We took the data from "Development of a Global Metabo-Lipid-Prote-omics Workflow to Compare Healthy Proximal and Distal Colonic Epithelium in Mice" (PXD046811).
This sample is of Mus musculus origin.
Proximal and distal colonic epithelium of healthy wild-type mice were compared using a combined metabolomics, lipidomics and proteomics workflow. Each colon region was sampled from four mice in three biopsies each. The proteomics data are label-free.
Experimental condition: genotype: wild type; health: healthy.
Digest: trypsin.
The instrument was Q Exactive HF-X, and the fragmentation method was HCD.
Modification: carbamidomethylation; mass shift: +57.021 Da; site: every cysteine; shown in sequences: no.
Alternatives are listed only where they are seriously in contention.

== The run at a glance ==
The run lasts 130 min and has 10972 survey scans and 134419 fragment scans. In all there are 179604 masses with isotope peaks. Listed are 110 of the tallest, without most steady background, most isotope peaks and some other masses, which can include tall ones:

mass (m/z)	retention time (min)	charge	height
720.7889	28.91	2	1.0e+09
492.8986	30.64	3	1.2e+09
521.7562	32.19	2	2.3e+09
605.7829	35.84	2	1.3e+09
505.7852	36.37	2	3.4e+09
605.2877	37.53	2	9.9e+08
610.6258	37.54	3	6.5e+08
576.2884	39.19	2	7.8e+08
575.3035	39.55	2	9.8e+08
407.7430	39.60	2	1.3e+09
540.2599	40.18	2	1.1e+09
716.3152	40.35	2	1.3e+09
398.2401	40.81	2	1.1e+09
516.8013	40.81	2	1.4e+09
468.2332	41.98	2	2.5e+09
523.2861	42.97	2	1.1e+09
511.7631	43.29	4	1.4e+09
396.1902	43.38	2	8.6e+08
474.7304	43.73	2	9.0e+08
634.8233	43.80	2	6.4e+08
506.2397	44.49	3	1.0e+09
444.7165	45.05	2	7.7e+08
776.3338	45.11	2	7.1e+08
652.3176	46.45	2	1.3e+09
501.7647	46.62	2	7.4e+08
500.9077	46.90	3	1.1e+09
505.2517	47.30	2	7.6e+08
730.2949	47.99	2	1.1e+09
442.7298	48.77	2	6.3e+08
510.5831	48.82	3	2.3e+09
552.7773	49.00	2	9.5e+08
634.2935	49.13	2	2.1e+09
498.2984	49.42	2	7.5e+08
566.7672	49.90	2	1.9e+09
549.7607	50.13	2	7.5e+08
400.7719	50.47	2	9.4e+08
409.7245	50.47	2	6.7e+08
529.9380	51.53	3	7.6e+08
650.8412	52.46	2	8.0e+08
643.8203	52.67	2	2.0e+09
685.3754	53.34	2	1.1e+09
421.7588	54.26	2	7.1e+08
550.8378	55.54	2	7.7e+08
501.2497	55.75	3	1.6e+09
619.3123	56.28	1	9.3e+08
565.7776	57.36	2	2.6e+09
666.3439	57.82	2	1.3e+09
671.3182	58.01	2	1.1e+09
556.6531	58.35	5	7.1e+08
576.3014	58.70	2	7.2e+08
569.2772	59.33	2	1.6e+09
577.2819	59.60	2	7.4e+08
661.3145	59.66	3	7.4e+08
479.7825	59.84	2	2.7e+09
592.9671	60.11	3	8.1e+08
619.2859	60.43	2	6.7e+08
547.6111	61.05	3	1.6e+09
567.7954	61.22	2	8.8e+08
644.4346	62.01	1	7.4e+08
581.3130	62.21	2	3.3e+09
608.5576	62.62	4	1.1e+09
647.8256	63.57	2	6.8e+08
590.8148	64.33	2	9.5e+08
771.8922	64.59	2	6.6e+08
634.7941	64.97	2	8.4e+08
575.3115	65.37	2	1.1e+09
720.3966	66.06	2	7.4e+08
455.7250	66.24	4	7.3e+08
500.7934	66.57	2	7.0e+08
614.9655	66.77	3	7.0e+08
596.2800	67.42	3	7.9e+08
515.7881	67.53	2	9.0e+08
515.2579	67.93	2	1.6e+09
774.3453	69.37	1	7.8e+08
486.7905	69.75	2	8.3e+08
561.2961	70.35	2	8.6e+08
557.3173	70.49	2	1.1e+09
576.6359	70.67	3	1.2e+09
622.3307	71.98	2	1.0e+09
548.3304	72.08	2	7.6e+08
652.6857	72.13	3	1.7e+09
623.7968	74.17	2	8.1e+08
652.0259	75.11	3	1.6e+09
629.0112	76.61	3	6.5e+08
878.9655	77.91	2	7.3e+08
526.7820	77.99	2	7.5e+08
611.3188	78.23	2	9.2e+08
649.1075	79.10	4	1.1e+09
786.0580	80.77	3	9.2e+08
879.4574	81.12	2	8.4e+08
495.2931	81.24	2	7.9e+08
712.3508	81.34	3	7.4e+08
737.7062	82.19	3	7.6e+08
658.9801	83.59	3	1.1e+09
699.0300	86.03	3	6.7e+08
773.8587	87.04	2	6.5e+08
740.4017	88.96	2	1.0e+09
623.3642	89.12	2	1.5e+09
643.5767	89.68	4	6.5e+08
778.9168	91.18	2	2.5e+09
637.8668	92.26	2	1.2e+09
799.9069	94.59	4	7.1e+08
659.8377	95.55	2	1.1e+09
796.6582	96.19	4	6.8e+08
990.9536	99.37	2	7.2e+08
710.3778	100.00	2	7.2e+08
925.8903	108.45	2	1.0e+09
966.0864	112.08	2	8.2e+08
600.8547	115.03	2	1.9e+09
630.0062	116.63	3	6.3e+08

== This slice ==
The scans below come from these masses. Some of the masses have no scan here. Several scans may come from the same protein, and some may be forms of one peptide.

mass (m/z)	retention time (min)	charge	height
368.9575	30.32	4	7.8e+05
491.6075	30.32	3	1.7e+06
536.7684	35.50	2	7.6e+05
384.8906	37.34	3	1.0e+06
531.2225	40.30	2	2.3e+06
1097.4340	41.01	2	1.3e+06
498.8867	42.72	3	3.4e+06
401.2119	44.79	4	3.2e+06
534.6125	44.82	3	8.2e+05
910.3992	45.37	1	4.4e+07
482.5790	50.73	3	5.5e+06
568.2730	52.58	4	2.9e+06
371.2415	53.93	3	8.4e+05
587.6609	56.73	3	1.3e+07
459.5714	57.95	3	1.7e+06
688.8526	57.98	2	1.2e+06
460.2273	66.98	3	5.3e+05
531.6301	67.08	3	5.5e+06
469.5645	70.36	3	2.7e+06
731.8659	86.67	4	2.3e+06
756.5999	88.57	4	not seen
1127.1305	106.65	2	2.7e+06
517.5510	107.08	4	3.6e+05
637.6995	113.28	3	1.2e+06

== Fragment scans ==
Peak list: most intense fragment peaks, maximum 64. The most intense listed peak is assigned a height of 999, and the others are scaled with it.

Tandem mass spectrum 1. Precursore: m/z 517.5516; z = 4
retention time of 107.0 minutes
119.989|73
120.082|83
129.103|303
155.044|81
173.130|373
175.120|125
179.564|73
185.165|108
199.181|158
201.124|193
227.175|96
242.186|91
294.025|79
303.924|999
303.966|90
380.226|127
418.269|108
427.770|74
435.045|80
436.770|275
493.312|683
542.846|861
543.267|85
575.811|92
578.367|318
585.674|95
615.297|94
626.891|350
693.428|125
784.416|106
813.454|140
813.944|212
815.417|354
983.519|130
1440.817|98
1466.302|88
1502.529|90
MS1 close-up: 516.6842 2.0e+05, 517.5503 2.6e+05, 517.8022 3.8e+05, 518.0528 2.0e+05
Peak annotations:
173.130  a2
175.120  y1
199.181  internal LL-CO
201.124  b2
227.175  internal LL
242.186  internal LK
380.226  y6²⁺
418.269  y11³⁺
427.770  y7-H2O²⁺
436.770  y7²⁺
493.312  y8²⁺
542.846  y9²⁺
578.367  y10²⁺
626.891  y11²⁺
813.454  y14²⁺
815.417  b7
983.519  b9
Best hit: SLLKEEDPAVLISEVLRR (prob. 99%)
Protein: Mitochondrial fission regulator 1-like (Mtfr1l, Q9CWE0)

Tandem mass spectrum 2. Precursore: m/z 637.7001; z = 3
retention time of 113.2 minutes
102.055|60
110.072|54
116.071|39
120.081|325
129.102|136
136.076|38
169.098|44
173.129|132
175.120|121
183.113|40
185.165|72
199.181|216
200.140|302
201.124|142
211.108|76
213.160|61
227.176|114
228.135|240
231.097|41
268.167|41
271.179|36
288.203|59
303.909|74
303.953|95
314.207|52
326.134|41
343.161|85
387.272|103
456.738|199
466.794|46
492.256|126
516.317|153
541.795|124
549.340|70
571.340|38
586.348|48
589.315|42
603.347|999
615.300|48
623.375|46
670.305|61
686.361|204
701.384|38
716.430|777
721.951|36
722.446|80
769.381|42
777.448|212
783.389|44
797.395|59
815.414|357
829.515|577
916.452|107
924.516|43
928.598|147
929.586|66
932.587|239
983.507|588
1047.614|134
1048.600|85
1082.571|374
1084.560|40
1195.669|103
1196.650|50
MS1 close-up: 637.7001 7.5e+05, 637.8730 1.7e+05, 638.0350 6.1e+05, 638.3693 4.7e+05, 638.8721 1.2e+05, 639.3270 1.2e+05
Relative to scan 1, the neutral mass is about 156.10 Da lighter. The peaks in common include that scan's b2, b7, b9 and y1.
Peak annotations:
102.055  imm E
169.098  internal PA
173.129  a2
175.120  y1
183.113  b2-H2O
185.165  internal VL-CO
199.181  internal LL-CO
201.124  b2
213.160  internal VL
227.176  internal LL
268.167  internal PAV
271.179  y2-NH3
288.203  y2
314.207  b3
387.272  y3
456.738  b8²⁺
492.256  b9²⁺
516.317  y4
541.795  b10²⁺
571.340  b5
603.347  y5
716.430  y6
797.395  b7-H2O
815.414  b7
829.515  y7
983.507  b9
1082.571  b10
1195.669  b11
Best hit: SLLKEEDPAVLISEVLR (prob. 99%)
Protein: Mitochondrial fission regulator 1-like (Mtfr1l, Q9CWE0)

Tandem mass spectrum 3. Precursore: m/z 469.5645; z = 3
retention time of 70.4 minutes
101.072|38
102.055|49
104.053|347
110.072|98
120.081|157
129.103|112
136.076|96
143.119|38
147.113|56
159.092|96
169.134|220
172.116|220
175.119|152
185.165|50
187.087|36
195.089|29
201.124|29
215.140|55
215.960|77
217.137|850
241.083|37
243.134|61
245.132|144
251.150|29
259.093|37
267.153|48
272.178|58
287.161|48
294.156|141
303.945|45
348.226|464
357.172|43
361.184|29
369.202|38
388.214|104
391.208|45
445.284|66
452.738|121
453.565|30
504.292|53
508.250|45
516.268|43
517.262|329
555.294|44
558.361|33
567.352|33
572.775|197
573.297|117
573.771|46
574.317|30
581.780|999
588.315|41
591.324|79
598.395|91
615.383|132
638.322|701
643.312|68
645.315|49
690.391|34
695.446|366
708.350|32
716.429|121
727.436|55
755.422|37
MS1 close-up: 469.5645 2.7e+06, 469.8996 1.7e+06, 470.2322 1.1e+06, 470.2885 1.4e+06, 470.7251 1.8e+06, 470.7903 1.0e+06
Peak annotations:
102.055  imm E
104.053  imm M
175.119  y1
215.140  internal LE-CO
217.137  a2
241.083  internal EE-H2O
243.134  internal LE
245.132  b2
259.093  internal EE
267.153  y4²⁺
388.214  y6²⁺
452.738  y7²⁺
508.250  y8-H2O²⁺
516.268  y4-NH3
517.262  y8²⁺
572.775  y9-H2O²⁺
581.780  y9²⁺
638.322  y10²⁺
645.315  y5-NH3
Best hit: MLEEELEAMRR (prob. 99%)
Protein: Desmoplakin (Dsp, E9Q557)

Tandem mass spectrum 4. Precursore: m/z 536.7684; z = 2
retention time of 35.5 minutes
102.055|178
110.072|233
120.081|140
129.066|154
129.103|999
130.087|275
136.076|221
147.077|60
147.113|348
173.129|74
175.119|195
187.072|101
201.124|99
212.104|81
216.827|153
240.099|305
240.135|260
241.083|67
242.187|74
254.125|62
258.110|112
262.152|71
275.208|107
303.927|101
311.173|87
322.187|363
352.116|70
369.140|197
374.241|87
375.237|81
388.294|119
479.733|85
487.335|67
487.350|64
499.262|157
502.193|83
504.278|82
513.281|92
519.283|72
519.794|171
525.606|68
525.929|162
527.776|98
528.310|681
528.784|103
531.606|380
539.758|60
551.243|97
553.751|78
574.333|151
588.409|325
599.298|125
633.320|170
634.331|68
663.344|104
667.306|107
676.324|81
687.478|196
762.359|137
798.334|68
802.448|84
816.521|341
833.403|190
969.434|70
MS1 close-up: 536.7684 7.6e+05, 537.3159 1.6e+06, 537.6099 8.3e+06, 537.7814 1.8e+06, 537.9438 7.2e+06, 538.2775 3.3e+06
Peak annotations:
102.055  imm E
175.119  y1
240.135  b2
262.152  y2
311.173  b3
375.237  y3
504.278  y4
551.243  b5-H2O
633.320  y5
762.359  y6
833.403  y7
Best hit: (-17.03)-QKAEEELSR (prob. 90%)
Protein: Desmoplakin (Dsp, E9Q557)

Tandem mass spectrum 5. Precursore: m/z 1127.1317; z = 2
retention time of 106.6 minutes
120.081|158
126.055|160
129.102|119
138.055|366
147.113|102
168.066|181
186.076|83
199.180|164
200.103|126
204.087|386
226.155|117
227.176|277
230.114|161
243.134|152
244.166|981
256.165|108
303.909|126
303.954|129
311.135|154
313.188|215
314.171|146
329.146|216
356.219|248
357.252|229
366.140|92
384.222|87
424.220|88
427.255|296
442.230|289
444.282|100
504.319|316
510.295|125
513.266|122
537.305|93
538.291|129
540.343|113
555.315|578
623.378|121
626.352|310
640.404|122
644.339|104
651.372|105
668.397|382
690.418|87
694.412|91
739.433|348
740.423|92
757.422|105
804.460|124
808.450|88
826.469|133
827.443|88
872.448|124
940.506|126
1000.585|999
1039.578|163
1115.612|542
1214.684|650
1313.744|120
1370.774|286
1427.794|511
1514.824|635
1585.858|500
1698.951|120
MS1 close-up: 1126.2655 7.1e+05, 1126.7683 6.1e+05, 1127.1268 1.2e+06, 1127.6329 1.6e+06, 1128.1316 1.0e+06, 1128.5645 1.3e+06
Peak annotations:
120.081  imm F
129.102  y1-H2O
147.113  y1
199.180  a2
200.103  internal AQ
226.155  y2-H2O
227.176  b2
243.134  internal LE
244.166  y2
256.165  internal GVV
311.135  internal EAQ-H2O
313.188  internal AQL
314.171  internal LEA
329.146  internal EAQ
356.219  b3
357.252  y3
384.222  internal AQLA
427.255  b4
442.230  internal LEAQ
504.319  y4
537.305  b5-H2O
538.291  b5-NH3
555.315  b5
640.404  a6
644.339  internal PVNSVF
651.372  b6-NH3
668.397  b6
690.418  y6
739.433  b7
804.460  y7
808.450  b8-H2O
826.469  b8
940.506  b10
1000.585  y9
1039.578  b11
1115.612  y10
1214.684  y11
1313.744  y12
1370.774  y13
1427.794  y14
1514.824  y15
1585.858  y16
1698.951  y17
Best hit: LLEAQLASGGVVDPVNSVFLPK (prob. 99%)
Protein: Desmoplakin (Dsp, E9Q557)

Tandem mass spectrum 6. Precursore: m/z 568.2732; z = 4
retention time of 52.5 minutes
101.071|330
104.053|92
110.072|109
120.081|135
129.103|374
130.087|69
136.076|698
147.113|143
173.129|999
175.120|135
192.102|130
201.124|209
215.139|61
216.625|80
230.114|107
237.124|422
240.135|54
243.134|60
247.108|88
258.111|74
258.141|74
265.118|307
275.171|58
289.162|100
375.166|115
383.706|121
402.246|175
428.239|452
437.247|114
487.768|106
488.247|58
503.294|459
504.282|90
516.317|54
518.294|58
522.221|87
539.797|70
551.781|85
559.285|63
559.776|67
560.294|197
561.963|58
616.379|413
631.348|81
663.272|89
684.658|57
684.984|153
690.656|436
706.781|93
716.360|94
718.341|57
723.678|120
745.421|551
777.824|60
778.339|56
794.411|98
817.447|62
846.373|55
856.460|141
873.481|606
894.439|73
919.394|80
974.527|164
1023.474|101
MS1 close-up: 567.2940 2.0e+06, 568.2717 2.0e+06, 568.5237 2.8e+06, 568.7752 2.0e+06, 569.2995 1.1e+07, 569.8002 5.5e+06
Peak annotations:
101.071  imm Q
120.081  imm F
129.103  y1-H2O
130.087  y1-NH3
136.076  imm Y
147.113  y1
173.129  a2
201.124  b2
275.171  y2
516.317  y4
631.348  y5
690.656  y16³⁺
723.678  y17³⁺
794.411  y6
1023.474  y8
Best hit: TVEDRFDQQKNDYDQLQK (prob. 90%)
Protein: Desmoplakin (Dsp, E9Q557)

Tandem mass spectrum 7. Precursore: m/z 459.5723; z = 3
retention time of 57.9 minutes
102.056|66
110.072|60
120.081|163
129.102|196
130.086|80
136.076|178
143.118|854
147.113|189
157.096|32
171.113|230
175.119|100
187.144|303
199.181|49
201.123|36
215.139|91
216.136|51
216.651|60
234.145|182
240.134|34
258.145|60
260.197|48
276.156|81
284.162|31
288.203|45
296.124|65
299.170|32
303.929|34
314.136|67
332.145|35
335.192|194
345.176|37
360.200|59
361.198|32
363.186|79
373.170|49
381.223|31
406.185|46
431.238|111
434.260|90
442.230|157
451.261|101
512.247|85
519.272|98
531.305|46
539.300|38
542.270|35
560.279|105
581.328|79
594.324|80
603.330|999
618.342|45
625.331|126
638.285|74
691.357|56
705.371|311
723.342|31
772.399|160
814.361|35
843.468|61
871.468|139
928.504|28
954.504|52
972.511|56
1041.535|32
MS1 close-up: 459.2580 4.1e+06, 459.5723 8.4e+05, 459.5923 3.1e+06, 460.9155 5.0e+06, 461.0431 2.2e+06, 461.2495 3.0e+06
Peak annotations:
102.056  a1
136.076  imm Y
175.119  y1
240.134  b2-H2O
258.145  b2
360.200  y3
431.238  y4
539.300  b4-H2O
542.270  y5-H2O
560.279  y5
723.342  y6
Best hit: EKWLPYEAGQR (prob. 90%)
Protein: Desmoplakin (Dsp, E9Q557)

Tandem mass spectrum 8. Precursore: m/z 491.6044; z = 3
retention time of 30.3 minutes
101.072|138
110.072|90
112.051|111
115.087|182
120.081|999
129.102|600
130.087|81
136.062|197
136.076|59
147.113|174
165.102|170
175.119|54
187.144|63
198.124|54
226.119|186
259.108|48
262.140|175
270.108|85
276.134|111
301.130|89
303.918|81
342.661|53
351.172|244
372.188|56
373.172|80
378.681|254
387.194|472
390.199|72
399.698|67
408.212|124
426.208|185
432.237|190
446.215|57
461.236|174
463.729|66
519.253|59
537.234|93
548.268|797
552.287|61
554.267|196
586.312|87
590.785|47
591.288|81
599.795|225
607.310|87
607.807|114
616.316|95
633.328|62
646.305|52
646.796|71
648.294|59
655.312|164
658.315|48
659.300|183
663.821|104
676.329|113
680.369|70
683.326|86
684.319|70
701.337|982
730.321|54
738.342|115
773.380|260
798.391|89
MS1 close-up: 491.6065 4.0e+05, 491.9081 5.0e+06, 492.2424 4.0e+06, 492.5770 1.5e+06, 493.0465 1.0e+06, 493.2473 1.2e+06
Peak annotations:
101.072  imm Q
175.119  y1
446.215  y7²⁺
519.253  y4
552.287  y9²⁺
607.310  y10-H2O²⁺
607.807  y10-NH3²⁺
616.316  y10²⁺
648.294  y5
680.369  y11²⁺
Best hit: LKQLVDKETNER (prob. 90%)
Protein: Desmoplakin (Dsp, E9Q557)

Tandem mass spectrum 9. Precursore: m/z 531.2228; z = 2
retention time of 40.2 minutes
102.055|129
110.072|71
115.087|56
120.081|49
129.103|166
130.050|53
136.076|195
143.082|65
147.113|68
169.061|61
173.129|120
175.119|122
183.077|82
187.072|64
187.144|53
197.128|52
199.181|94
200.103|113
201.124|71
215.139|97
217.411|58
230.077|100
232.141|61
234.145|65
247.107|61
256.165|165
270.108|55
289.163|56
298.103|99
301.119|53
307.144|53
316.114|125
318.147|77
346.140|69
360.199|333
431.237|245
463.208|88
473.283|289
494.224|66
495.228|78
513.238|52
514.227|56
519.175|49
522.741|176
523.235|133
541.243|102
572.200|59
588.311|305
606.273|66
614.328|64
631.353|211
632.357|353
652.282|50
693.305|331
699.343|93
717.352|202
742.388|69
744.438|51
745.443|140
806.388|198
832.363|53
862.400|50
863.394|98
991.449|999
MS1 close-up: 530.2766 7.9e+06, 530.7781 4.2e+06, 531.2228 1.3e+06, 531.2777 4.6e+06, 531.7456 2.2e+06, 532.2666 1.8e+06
Peak annotations:
120.081  imm F
129.103  y1-H2O
136.076  imm Y
147.113  y1
230.077  b2
307.144  y2
523.235  y4-H2O
541.243  y4
652.282  y5-NH3
832.363  y6
Best hit: DNYQSFCK (prob. 90%)
Protein: Desmoplakin (Dsp, E9Q557)

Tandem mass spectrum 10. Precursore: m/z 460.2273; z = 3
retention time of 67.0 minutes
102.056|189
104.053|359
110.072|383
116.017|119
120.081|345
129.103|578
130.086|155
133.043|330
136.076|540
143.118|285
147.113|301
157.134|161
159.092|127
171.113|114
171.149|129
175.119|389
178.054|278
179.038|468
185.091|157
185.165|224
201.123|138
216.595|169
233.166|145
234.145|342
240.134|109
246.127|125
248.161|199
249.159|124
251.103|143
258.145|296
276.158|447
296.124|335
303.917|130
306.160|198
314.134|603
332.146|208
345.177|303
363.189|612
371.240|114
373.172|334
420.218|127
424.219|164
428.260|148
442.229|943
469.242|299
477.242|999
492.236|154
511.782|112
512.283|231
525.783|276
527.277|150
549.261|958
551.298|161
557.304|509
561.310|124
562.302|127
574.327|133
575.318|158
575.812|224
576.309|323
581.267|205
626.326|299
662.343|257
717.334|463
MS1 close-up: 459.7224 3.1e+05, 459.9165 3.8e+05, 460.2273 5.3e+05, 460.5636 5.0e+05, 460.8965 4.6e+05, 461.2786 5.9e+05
Peak annotations:
102.056  imm E
104.053  imm M
133.043  imm C(cam)
159.092  imm W
175.119  y1
306.160  y2
371.240  b3
428.260  b4
492.236  y3
549.261  y4
557.304  b5
662.343  y5
717.334  b6
Best hit: RLTGECLGWMR (prob. 99%)
Protein: Desmoplakin (Dsp, E9Q557)

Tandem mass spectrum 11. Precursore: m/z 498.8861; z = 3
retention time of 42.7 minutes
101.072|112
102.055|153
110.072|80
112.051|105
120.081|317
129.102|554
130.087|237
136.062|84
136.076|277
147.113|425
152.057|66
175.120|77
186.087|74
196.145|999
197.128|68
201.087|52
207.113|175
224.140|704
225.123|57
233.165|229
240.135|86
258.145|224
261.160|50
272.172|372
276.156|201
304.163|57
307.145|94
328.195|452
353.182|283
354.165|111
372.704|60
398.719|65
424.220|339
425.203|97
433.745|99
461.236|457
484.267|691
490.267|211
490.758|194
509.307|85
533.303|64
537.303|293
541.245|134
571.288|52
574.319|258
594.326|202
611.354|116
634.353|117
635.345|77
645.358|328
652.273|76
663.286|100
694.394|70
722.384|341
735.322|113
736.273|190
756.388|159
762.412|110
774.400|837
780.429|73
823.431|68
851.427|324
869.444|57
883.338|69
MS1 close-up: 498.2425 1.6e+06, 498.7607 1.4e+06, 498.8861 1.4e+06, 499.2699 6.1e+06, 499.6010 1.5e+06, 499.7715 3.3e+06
Compared with scan 9, this peptide measures about 433.21 Da heavier. Recurring here: that scan's y1, y2 and y4. Moved by the same mass: scan 9's b2 to 663.286 (b5 here).
Peak annotations:
101.072  imm Q
120.081  imm F
129.102  y1-H2O
130.087  y1-NH3
136.076  imm Y
147.113  y1
307.145  y2
541.245  y4
652.273  y5-NH3
663.286  b5
Best hit: NYRDNYQSFCK (prob. 90%)
Protein: Desmoplakin (Dsp, E9Q557)

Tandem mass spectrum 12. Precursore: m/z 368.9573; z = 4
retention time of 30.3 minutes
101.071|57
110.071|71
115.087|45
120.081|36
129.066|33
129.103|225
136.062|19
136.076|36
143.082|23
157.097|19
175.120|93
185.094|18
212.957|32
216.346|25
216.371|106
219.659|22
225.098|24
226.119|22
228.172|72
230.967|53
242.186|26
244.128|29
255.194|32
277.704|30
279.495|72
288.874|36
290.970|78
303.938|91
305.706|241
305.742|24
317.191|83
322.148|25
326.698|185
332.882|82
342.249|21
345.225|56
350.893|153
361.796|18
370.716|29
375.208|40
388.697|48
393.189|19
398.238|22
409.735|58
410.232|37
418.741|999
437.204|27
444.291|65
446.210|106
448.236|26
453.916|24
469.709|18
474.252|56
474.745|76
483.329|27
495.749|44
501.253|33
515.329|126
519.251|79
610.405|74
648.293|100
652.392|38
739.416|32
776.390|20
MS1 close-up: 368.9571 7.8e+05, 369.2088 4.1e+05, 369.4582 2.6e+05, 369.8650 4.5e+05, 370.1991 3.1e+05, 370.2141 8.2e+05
Same neutral mass as scan 8, in a different charge state and at about the same time. Shared peaks include that scan's y1, y4, y5 and y7²⁺.
Peak annotations:
101.071  imm Q
175.120  y1
242.186  b2
342.249  a3
388.697  y6²⁺
437.204  y7-H2O²⁺
446.210  y7²⁺
453.916  y11³⁺
483.329  b4
495.749  y8²⁺
519.251  y4
648.293  y5
776.390  y6
Best hit: LKQLVDKETNER (prob. 90%)
Protein: Desmoplakin (Dsp, E9Q557)

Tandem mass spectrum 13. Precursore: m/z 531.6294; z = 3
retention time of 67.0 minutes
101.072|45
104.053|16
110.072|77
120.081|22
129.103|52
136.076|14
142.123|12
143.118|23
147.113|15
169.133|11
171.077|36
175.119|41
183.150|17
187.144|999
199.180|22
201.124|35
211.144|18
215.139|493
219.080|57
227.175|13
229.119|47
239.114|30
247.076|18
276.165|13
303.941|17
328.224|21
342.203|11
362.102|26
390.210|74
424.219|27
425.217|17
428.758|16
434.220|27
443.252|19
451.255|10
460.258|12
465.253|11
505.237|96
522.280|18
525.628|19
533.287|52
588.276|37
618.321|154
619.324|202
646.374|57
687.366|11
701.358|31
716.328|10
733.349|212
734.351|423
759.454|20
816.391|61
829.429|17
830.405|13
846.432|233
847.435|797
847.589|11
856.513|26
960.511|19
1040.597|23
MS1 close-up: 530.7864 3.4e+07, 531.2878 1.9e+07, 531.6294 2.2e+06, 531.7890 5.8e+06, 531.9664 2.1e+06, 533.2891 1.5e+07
Peak annotations:
101.072  imm Q
104.053  imm M
110.072  imm H
175.119  y1
239.114  b2
428.758  y7²⁺
434.220  y3
465.253  b8-H2O²⁺
525.628  precursor-H2O³⁺
533.287  y4
646.374  y5
759.454  y6
856.513  y7
1040.597  y9
Best hit: HTWKPSPLIVMQR (prob. 90%)
Protein: Mitochondrial fission regulator 1-like (Mtfr1l, Q9CWE0)
Probably co-isolated: TLLDIDNTR (2+), giving b2 215.139, y2 276.165, b3 328.224, y3 390.210, b4 443.252, y4 505.237, y5 618.321, y6 733.349, y7 846.432

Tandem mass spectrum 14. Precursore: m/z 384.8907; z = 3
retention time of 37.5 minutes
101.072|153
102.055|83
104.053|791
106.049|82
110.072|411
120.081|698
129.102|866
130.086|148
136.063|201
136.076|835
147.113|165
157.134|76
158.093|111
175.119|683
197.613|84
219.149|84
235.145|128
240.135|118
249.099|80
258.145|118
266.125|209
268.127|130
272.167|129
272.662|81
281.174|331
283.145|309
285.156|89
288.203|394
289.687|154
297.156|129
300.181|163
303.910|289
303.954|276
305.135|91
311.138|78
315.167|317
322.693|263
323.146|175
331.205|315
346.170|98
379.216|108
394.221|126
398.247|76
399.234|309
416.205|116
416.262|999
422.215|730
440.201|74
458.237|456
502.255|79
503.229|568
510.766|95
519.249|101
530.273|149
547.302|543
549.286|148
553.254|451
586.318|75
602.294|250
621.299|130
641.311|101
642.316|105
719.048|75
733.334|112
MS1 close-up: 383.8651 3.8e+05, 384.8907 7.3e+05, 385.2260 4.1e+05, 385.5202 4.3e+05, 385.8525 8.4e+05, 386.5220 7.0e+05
Peak annotations:
101.072  imm Q
104.053  imm M
129.102  b2²⁺
136.076  imm Y
158.093  y1-NH3
175.119  y1
288.203  y2
379.216  precursor-NH3³⁺
399.234  y3-NH3
416.262  y3
530.273  y4-NH3
547.302  y4
Best hit: KKVSYMQLR (prob. 99%)
Protein: Desmoplakin (Dsp, E9Q557)

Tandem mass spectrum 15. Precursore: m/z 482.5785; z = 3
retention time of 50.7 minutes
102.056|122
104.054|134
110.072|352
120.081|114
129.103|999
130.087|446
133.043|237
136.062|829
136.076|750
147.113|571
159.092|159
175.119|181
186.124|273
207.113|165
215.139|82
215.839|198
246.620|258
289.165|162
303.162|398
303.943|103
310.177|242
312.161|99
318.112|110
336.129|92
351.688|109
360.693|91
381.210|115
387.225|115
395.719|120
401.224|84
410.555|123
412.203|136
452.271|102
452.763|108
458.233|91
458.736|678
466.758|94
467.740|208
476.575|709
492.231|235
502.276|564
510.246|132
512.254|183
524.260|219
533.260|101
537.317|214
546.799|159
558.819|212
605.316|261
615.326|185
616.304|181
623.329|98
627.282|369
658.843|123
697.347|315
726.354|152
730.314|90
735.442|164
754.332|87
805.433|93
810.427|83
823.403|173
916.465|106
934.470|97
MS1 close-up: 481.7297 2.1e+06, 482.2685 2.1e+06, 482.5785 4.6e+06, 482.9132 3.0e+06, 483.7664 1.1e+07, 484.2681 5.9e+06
Peak annotations:
102.056  a1
104.054  imm M
110.072  imm H
129.103  y1-H2O
130.087  y1-NH3
136.076  imm Y
147.113  y1
246.620  b4-H2O²⁺
303.162  b5-H2O²⁺
310.177  y2
318.112  internal DMA
336.129  b3-H2O
351.688  b6-H2O²⁺
360.693  b6²⁺
381.210  y3
401.224  b7-H2O²⁺
410.555  y10³⁺
412.203  y7²⁺
458.736  b8-H2O²⁺
467.740  b8²⁺
476.575  precursor-H2O³⁺
492.231  b4-H2O
510.246  b4
512.254  y4
524.260  b9-H2O²⁺
533.260  b9²⁺
546.799  y9²⁺
605.316  b5-H2O
615.326  y10²⁺
623.329  b5
627.282  y5
658.843  y11²⁺
726.354  y6
823.403  y7
916.465  b8-H2O
934.470  b8
Best hit: ESHRLPVDMAYK (prob. 99%)
Protein: Desmoplakin (Dsp, E9Q557)

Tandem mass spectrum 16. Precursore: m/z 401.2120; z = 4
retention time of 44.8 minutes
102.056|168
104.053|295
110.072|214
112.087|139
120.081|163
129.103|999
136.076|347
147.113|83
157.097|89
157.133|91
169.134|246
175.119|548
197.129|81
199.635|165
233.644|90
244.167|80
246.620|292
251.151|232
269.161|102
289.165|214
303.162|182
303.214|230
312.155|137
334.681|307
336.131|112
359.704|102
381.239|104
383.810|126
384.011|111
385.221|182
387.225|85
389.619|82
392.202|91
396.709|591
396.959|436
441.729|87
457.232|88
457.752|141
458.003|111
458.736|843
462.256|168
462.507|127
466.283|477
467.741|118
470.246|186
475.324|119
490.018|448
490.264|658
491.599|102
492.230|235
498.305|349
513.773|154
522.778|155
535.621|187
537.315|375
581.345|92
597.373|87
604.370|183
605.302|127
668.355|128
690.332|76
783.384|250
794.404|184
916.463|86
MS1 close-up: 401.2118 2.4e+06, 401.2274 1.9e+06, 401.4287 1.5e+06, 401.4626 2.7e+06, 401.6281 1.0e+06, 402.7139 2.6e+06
Compared with scan 15, this peptide measures about 156.11 Da heavier. Recurring here: scan 15's b8²⁺. Moved by the same mass: that scan's y1 to 303.214 (y2 here), y2 to 466.283 (y3 here), y3 to 537.315 (y4 here), y4 to 668.355 (y5 here), y5 to 783.384 (y6 here).
Peak annotations:
102.056  a1
104.053  imm M
110.072  imm H
112.087  imm R-NH3
136.076  imm Y
169.134  internal PV-CO
175.119  y1
197.129  internal PV
233.644  y3²⁺
246.620  b4-H2O²⁺
269.161  y4²⁺
303.162  b5-H2O²⁺
303.214  y2
312.155  internal PVD
334.681  y5²⁺
336.131  b3-H2O
396.709  precursor-H2O⁴⁺
396.959  precursor-NH3⁴⁺
441.729  y7²⁺
458.736  b8-H2O²⁺
466.283  y3
467.741  b8²⁺
491.599  y12³⁺
492.230  b4-H2O
537.315  y4
668.355  y5
783.384  y6
916.463  b8-H2O
Best hit: ESHRLPVDMAYKR (prob. 99%)
Protein: Desmoplakin (Dsp, E9Q557)

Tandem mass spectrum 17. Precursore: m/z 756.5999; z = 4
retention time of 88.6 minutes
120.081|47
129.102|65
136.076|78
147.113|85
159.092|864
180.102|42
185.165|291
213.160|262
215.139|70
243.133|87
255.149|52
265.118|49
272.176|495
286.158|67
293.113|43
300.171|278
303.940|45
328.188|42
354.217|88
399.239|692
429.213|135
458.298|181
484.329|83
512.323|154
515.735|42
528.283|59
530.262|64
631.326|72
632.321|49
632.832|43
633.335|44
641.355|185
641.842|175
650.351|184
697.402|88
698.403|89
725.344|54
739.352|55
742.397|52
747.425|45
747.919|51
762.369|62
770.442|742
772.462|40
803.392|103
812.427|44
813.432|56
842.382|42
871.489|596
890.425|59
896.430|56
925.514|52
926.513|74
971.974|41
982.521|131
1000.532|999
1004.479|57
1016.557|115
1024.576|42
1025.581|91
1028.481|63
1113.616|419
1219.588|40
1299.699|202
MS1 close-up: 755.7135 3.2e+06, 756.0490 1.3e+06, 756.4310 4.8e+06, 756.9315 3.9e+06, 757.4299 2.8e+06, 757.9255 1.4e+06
Peak annotations:
159.092  imm W
515.735  b8²⁺
725.344  y13²⁺
803.392  y15²⁺
896.430  y16²⁺
Best hit: QQREEMDLMAWGVDAGSVEQHINSHR (prob. 60%)
Protein: Desmoplakin (Dsp, E9Q557), if the peptide is right

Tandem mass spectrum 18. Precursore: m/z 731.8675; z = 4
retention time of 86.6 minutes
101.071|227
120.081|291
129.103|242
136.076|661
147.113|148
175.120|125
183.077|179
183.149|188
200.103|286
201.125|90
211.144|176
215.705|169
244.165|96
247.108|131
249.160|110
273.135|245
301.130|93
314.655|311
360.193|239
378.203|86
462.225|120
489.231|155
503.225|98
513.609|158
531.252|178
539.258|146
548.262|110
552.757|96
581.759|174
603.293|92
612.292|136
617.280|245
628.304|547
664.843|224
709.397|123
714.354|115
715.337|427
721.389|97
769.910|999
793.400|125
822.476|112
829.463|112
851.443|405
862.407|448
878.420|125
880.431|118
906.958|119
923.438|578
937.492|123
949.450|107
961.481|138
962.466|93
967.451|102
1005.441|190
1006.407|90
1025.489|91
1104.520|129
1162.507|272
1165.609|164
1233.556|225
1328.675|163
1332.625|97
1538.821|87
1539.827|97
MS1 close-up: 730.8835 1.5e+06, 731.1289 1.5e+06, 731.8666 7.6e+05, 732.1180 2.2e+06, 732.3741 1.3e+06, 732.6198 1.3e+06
Peak annotations:
101.071  imm Q
120.081  imm F
129.103  y1-H2O
136.076  imm Y
147.113  y1
183.077  b2-NH3
183.149  internal PL-CO
200.103  b2
211.144  internal PL
489.231  internal PLYD
513.609  y13³⁺
539.258  b10-H2O²⁺
548.262  b10²⁺
603.293  b11-H2O²⁺
612.292  b11²⁺
664.843  y11²⁺
709.397  y6
721.389  y12²⁺
769.910  y13²⁺
793.400  b7
822.476  y7
851.443  y14²⁺
862.407  b8-H2O
880.431  b8
906.958  y15-NH3²⁺
937.492  y8
949.450  b9-H2O
967.451  b9
1165.609  y10
1328.675  y11
1538.821  y13
1539.827  y13 13C
Best hit: AQQIHSQSSQQYPLYDLDLGKFTEK (prob. 99%)
Protein: Desmoplakin (Dsp, E9Q557)
Probably co-isolated: YGGLHFSDQVEVFSPPGSDR (3+), giving y1 175.120, y5 531.252, y6 628.304, y7 715.337, y9 961.481, b9 1005.441, b11 1233.556, b12 1332.625

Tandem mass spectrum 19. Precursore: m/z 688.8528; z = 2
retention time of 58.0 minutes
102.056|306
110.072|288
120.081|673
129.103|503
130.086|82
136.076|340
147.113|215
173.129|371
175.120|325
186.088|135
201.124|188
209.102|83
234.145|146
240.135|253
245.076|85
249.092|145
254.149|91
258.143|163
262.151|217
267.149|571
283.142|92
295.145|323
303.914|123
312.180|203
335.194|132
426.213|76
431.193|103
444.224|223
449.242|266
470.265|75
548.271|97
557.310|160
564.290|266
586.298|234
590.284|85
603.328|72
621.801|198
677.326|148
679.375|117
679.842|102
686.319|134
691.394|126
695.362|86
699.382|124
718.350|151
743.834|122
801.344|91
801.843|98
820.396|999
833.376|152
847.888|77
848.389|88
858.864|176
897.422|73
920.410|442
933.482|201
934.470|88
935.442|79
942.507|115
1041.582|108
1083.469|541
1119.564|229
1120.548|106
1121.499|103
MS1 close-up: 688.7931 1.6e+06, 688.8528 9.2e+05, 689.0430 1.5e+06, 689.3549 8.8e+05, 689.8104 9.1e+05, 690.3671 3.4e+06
Peak annotations:
102.056  a1
136.076  imm Y
175.120  y1
240.135  b2-H2O
258.143  b2
426.213  b3-H2O
444.224  b3
557.310  b4
679.842  precursor-H2O²⁺
820.396  y7
933.482  y8
1119.564  y9
Best hit: EKWLPYEAGQR (prob. 90%)
Protein: Desmoplakin (Dsp, E9Q557)

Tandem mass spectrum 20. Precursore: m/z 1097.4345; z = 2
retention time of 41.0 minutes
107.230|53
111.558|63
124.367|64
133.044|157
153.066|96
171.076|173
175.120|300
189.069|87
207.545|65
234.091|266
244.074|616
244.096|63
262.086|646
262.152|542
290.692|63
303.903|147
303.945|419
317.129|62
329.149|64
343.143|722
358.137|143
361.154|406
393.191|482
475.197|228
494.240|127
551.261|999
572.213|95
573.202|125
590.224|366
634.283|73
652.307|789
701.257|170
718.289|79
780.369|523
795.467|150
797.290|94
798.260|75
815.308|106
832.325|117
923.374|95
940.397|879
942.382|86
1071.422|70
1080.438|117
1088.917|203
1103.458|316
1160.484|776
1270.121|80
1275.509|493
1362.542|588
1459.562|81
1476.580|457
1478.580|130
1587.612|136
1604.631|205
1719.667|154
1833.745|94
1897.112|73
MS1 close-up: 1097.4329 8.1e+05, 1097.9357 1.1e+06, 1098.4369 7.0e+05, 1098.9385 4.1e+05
Peak annotations:
133.044  a1
175.120  y1
234.091  a2
244.074  b2-H2O
262.086  b2
262.152  y2
343.143  b3-H2O
358.137  internal NDQ
361.154  b3
393.191  y3
475.197  b4
494.240  y4
551.261  y5
572.213  b5-H2O
573.202  b5-NH3
590.224  b5
652.307  y6
701.257  b6-NH3
718.289  b6
780.369  y7
832.325  b7
923.374  y8-NH3
940.397  y8
1088.917  precursor-NH3²⁺
1103.458  y9
1160.484  y10
1275.509  y11
1362.542  y12
1459.562  y13-NH3
1476.580  y13
1587.612  y14-NH3
1604.631  y14
1719.667  y15
Best hit: CTVNDQNSDGYCQTGTMSR (prob. 99%)
Protein: Desmoplakin (Dsp, E9Q557)

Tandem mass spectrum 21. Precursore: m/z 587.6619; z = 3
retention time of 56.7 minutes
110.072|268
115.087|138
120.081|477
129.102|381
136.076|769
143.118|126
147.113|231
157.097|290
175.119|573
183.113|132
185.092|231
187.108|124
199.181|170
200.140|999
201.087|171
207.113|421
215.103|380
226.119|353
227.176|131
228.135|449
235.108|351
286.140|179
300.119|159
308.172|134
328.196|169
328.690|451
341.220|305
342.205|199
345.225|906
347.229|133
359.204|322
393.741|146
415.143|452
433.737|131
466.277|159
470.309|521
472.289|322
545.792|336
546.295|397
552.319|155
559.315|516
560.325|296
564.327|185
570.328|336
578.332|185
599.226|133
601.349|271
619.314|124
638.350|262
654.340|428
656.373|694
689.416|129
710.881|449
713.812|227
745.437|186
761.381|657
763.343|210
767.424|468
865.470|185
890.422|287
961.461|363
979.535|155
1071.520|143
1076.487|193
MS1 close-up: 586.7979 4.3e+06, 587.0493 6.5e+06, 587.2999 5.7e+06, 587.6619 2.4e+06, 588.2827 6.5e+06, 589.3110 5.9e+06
Peak annotations:
110.072  imm H
129.102  y1-H2O
147.113  y1
200.140  a2
228.135  b2
341.220  b3
347.229  y3
359.204  y6-NH3²⁺
654.340  y12²⁺
710.881  y13²⁺
767.424  y14²⁺
979.535  y9
Best hit: NLLLAEQGSTHHITVK (prob. 90%)
Protein: Desmoplakin (Dsp, E9Q557)
Probably co-isolated: GLHKQPGFPQPSPSDDPSLSPR (4+), giving y1 175.119, b3 308.172, y4 472.289, b5 564.327, y6 656.373, b8 865.470

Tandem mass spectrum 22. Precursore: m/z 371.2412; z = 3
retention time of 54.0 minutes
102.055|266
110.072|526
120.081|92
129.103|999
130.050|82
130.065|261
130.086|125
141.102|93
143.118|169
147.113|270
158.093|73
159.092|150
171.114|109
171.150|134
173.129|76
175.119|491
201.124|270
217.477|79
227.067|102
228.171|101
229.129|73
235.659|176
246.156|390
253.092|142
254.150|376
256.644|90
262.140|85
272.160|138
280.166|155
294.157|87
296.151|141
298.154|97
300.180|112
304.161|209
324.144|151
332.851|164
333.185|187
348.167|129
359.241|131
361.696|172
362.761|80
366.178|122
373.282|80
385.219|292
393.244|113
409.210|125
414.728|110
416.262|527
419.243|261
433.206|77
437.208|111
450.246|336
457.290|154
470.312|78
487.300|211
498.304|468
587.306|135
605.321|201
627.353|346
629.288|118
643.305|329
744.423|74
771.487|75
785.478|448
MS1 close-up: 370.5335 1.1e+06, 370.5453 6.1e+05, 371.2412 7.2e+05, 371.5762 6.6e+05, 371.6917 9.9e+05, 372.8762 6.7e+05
Peak annotations:
102.055  imm E
129.103  y1-H2O
130.086  y1-NH3
147.113  y1
171.150  a2
373.282  y3
393.244  y7²⁺
457.290  y8²⁺
785.478  y7
Best hit: VVKPESVLIK (prob. 65%)
Protein: Symplekin (Sympk, Q80X82), if the peptide is right

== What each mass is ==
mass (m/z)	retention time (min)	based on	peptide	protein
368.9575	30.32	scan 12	LKQLVDKETNER	Dsp
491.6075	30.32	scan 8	LKQLVDKETNER	Dsp
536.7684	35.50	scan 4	(-17.03)-QKAEEELSR	Dsp
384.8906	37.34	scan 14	KKVSYMQLR	Dsp
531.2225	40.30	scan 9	DNYQSFCK	Dsp
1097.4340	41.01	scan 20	CTVNDQNSDGYCQTGTMSR	Dsp
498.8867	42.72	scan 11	NYRDNYQSFCK	Dsp
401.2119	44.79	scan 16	ESHRLPVDMAYKR	Dsp
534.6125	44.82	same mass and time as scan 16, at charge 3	ESHRLPVDMAYKR	Dsp
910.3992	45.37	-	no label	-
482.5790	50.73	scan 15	ESHRLPVDMAYK	Dsp
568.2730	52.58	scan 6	TVEDRFDQQKNDYDQLQK	Dsp
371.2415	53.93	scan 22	VVKPESVLIK (uncertain)	Sympk, if the peptide is right
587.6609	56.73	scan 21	NLLLAEQGSTHHITVK	Dsp
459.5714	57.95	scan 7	EKWLPYEAGQR	Dsp
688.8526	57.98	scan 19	EKWLPYEAGQR	Dsp
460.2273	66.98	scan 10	RLTGECLGWMR	Dsp
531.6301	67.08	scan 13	HTWKPSPLIVMQR	Mtfr1l
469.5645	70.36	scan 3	MLEEELEAMRR	Dsp
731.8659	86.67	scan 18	AQQIHSQSSQQYPLYDLDLGKFTEK	Dsp
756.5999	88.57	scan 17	QQREEMDLMAWGVDAGSVEQHINSHR (uncertain)	Dsp, if the peptide is right
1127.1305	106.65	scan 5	LLEAQLASGGVVDPVNSVFLPK	Dsp
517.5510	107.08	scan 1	SLLKEEDPAVLISEVLRR	Mtfr1l
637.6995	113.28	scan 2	SLLKEEDPAVLISEVLR	Mtfr1l

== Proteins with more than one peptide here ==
- Scans 1, 2 and 13: 3 peptides of Mitochondrial fission regulator 1-like (Mtfr1l, Q9CWE0). These scans cover residues 85-97 and 258-275 of its 289 residues.
- Scans 3, 4, 5, 6, 7, 8, 9, 10, 11, 12, 14, 15, 16, 18, 19, 20 and 21: 15 peptides of Desmoplakin (Dsp, E9Q557). These scans cover residues 58-76, 198-208, 702-717, 847-871, 902-912, 1139-1156, 1498-1509, 1583-1591, 1605-1615, 2136-2157, 2191-2199, 2394-2406 and 2727-2737 of its 2883 residues. Scan 17 may belong here too.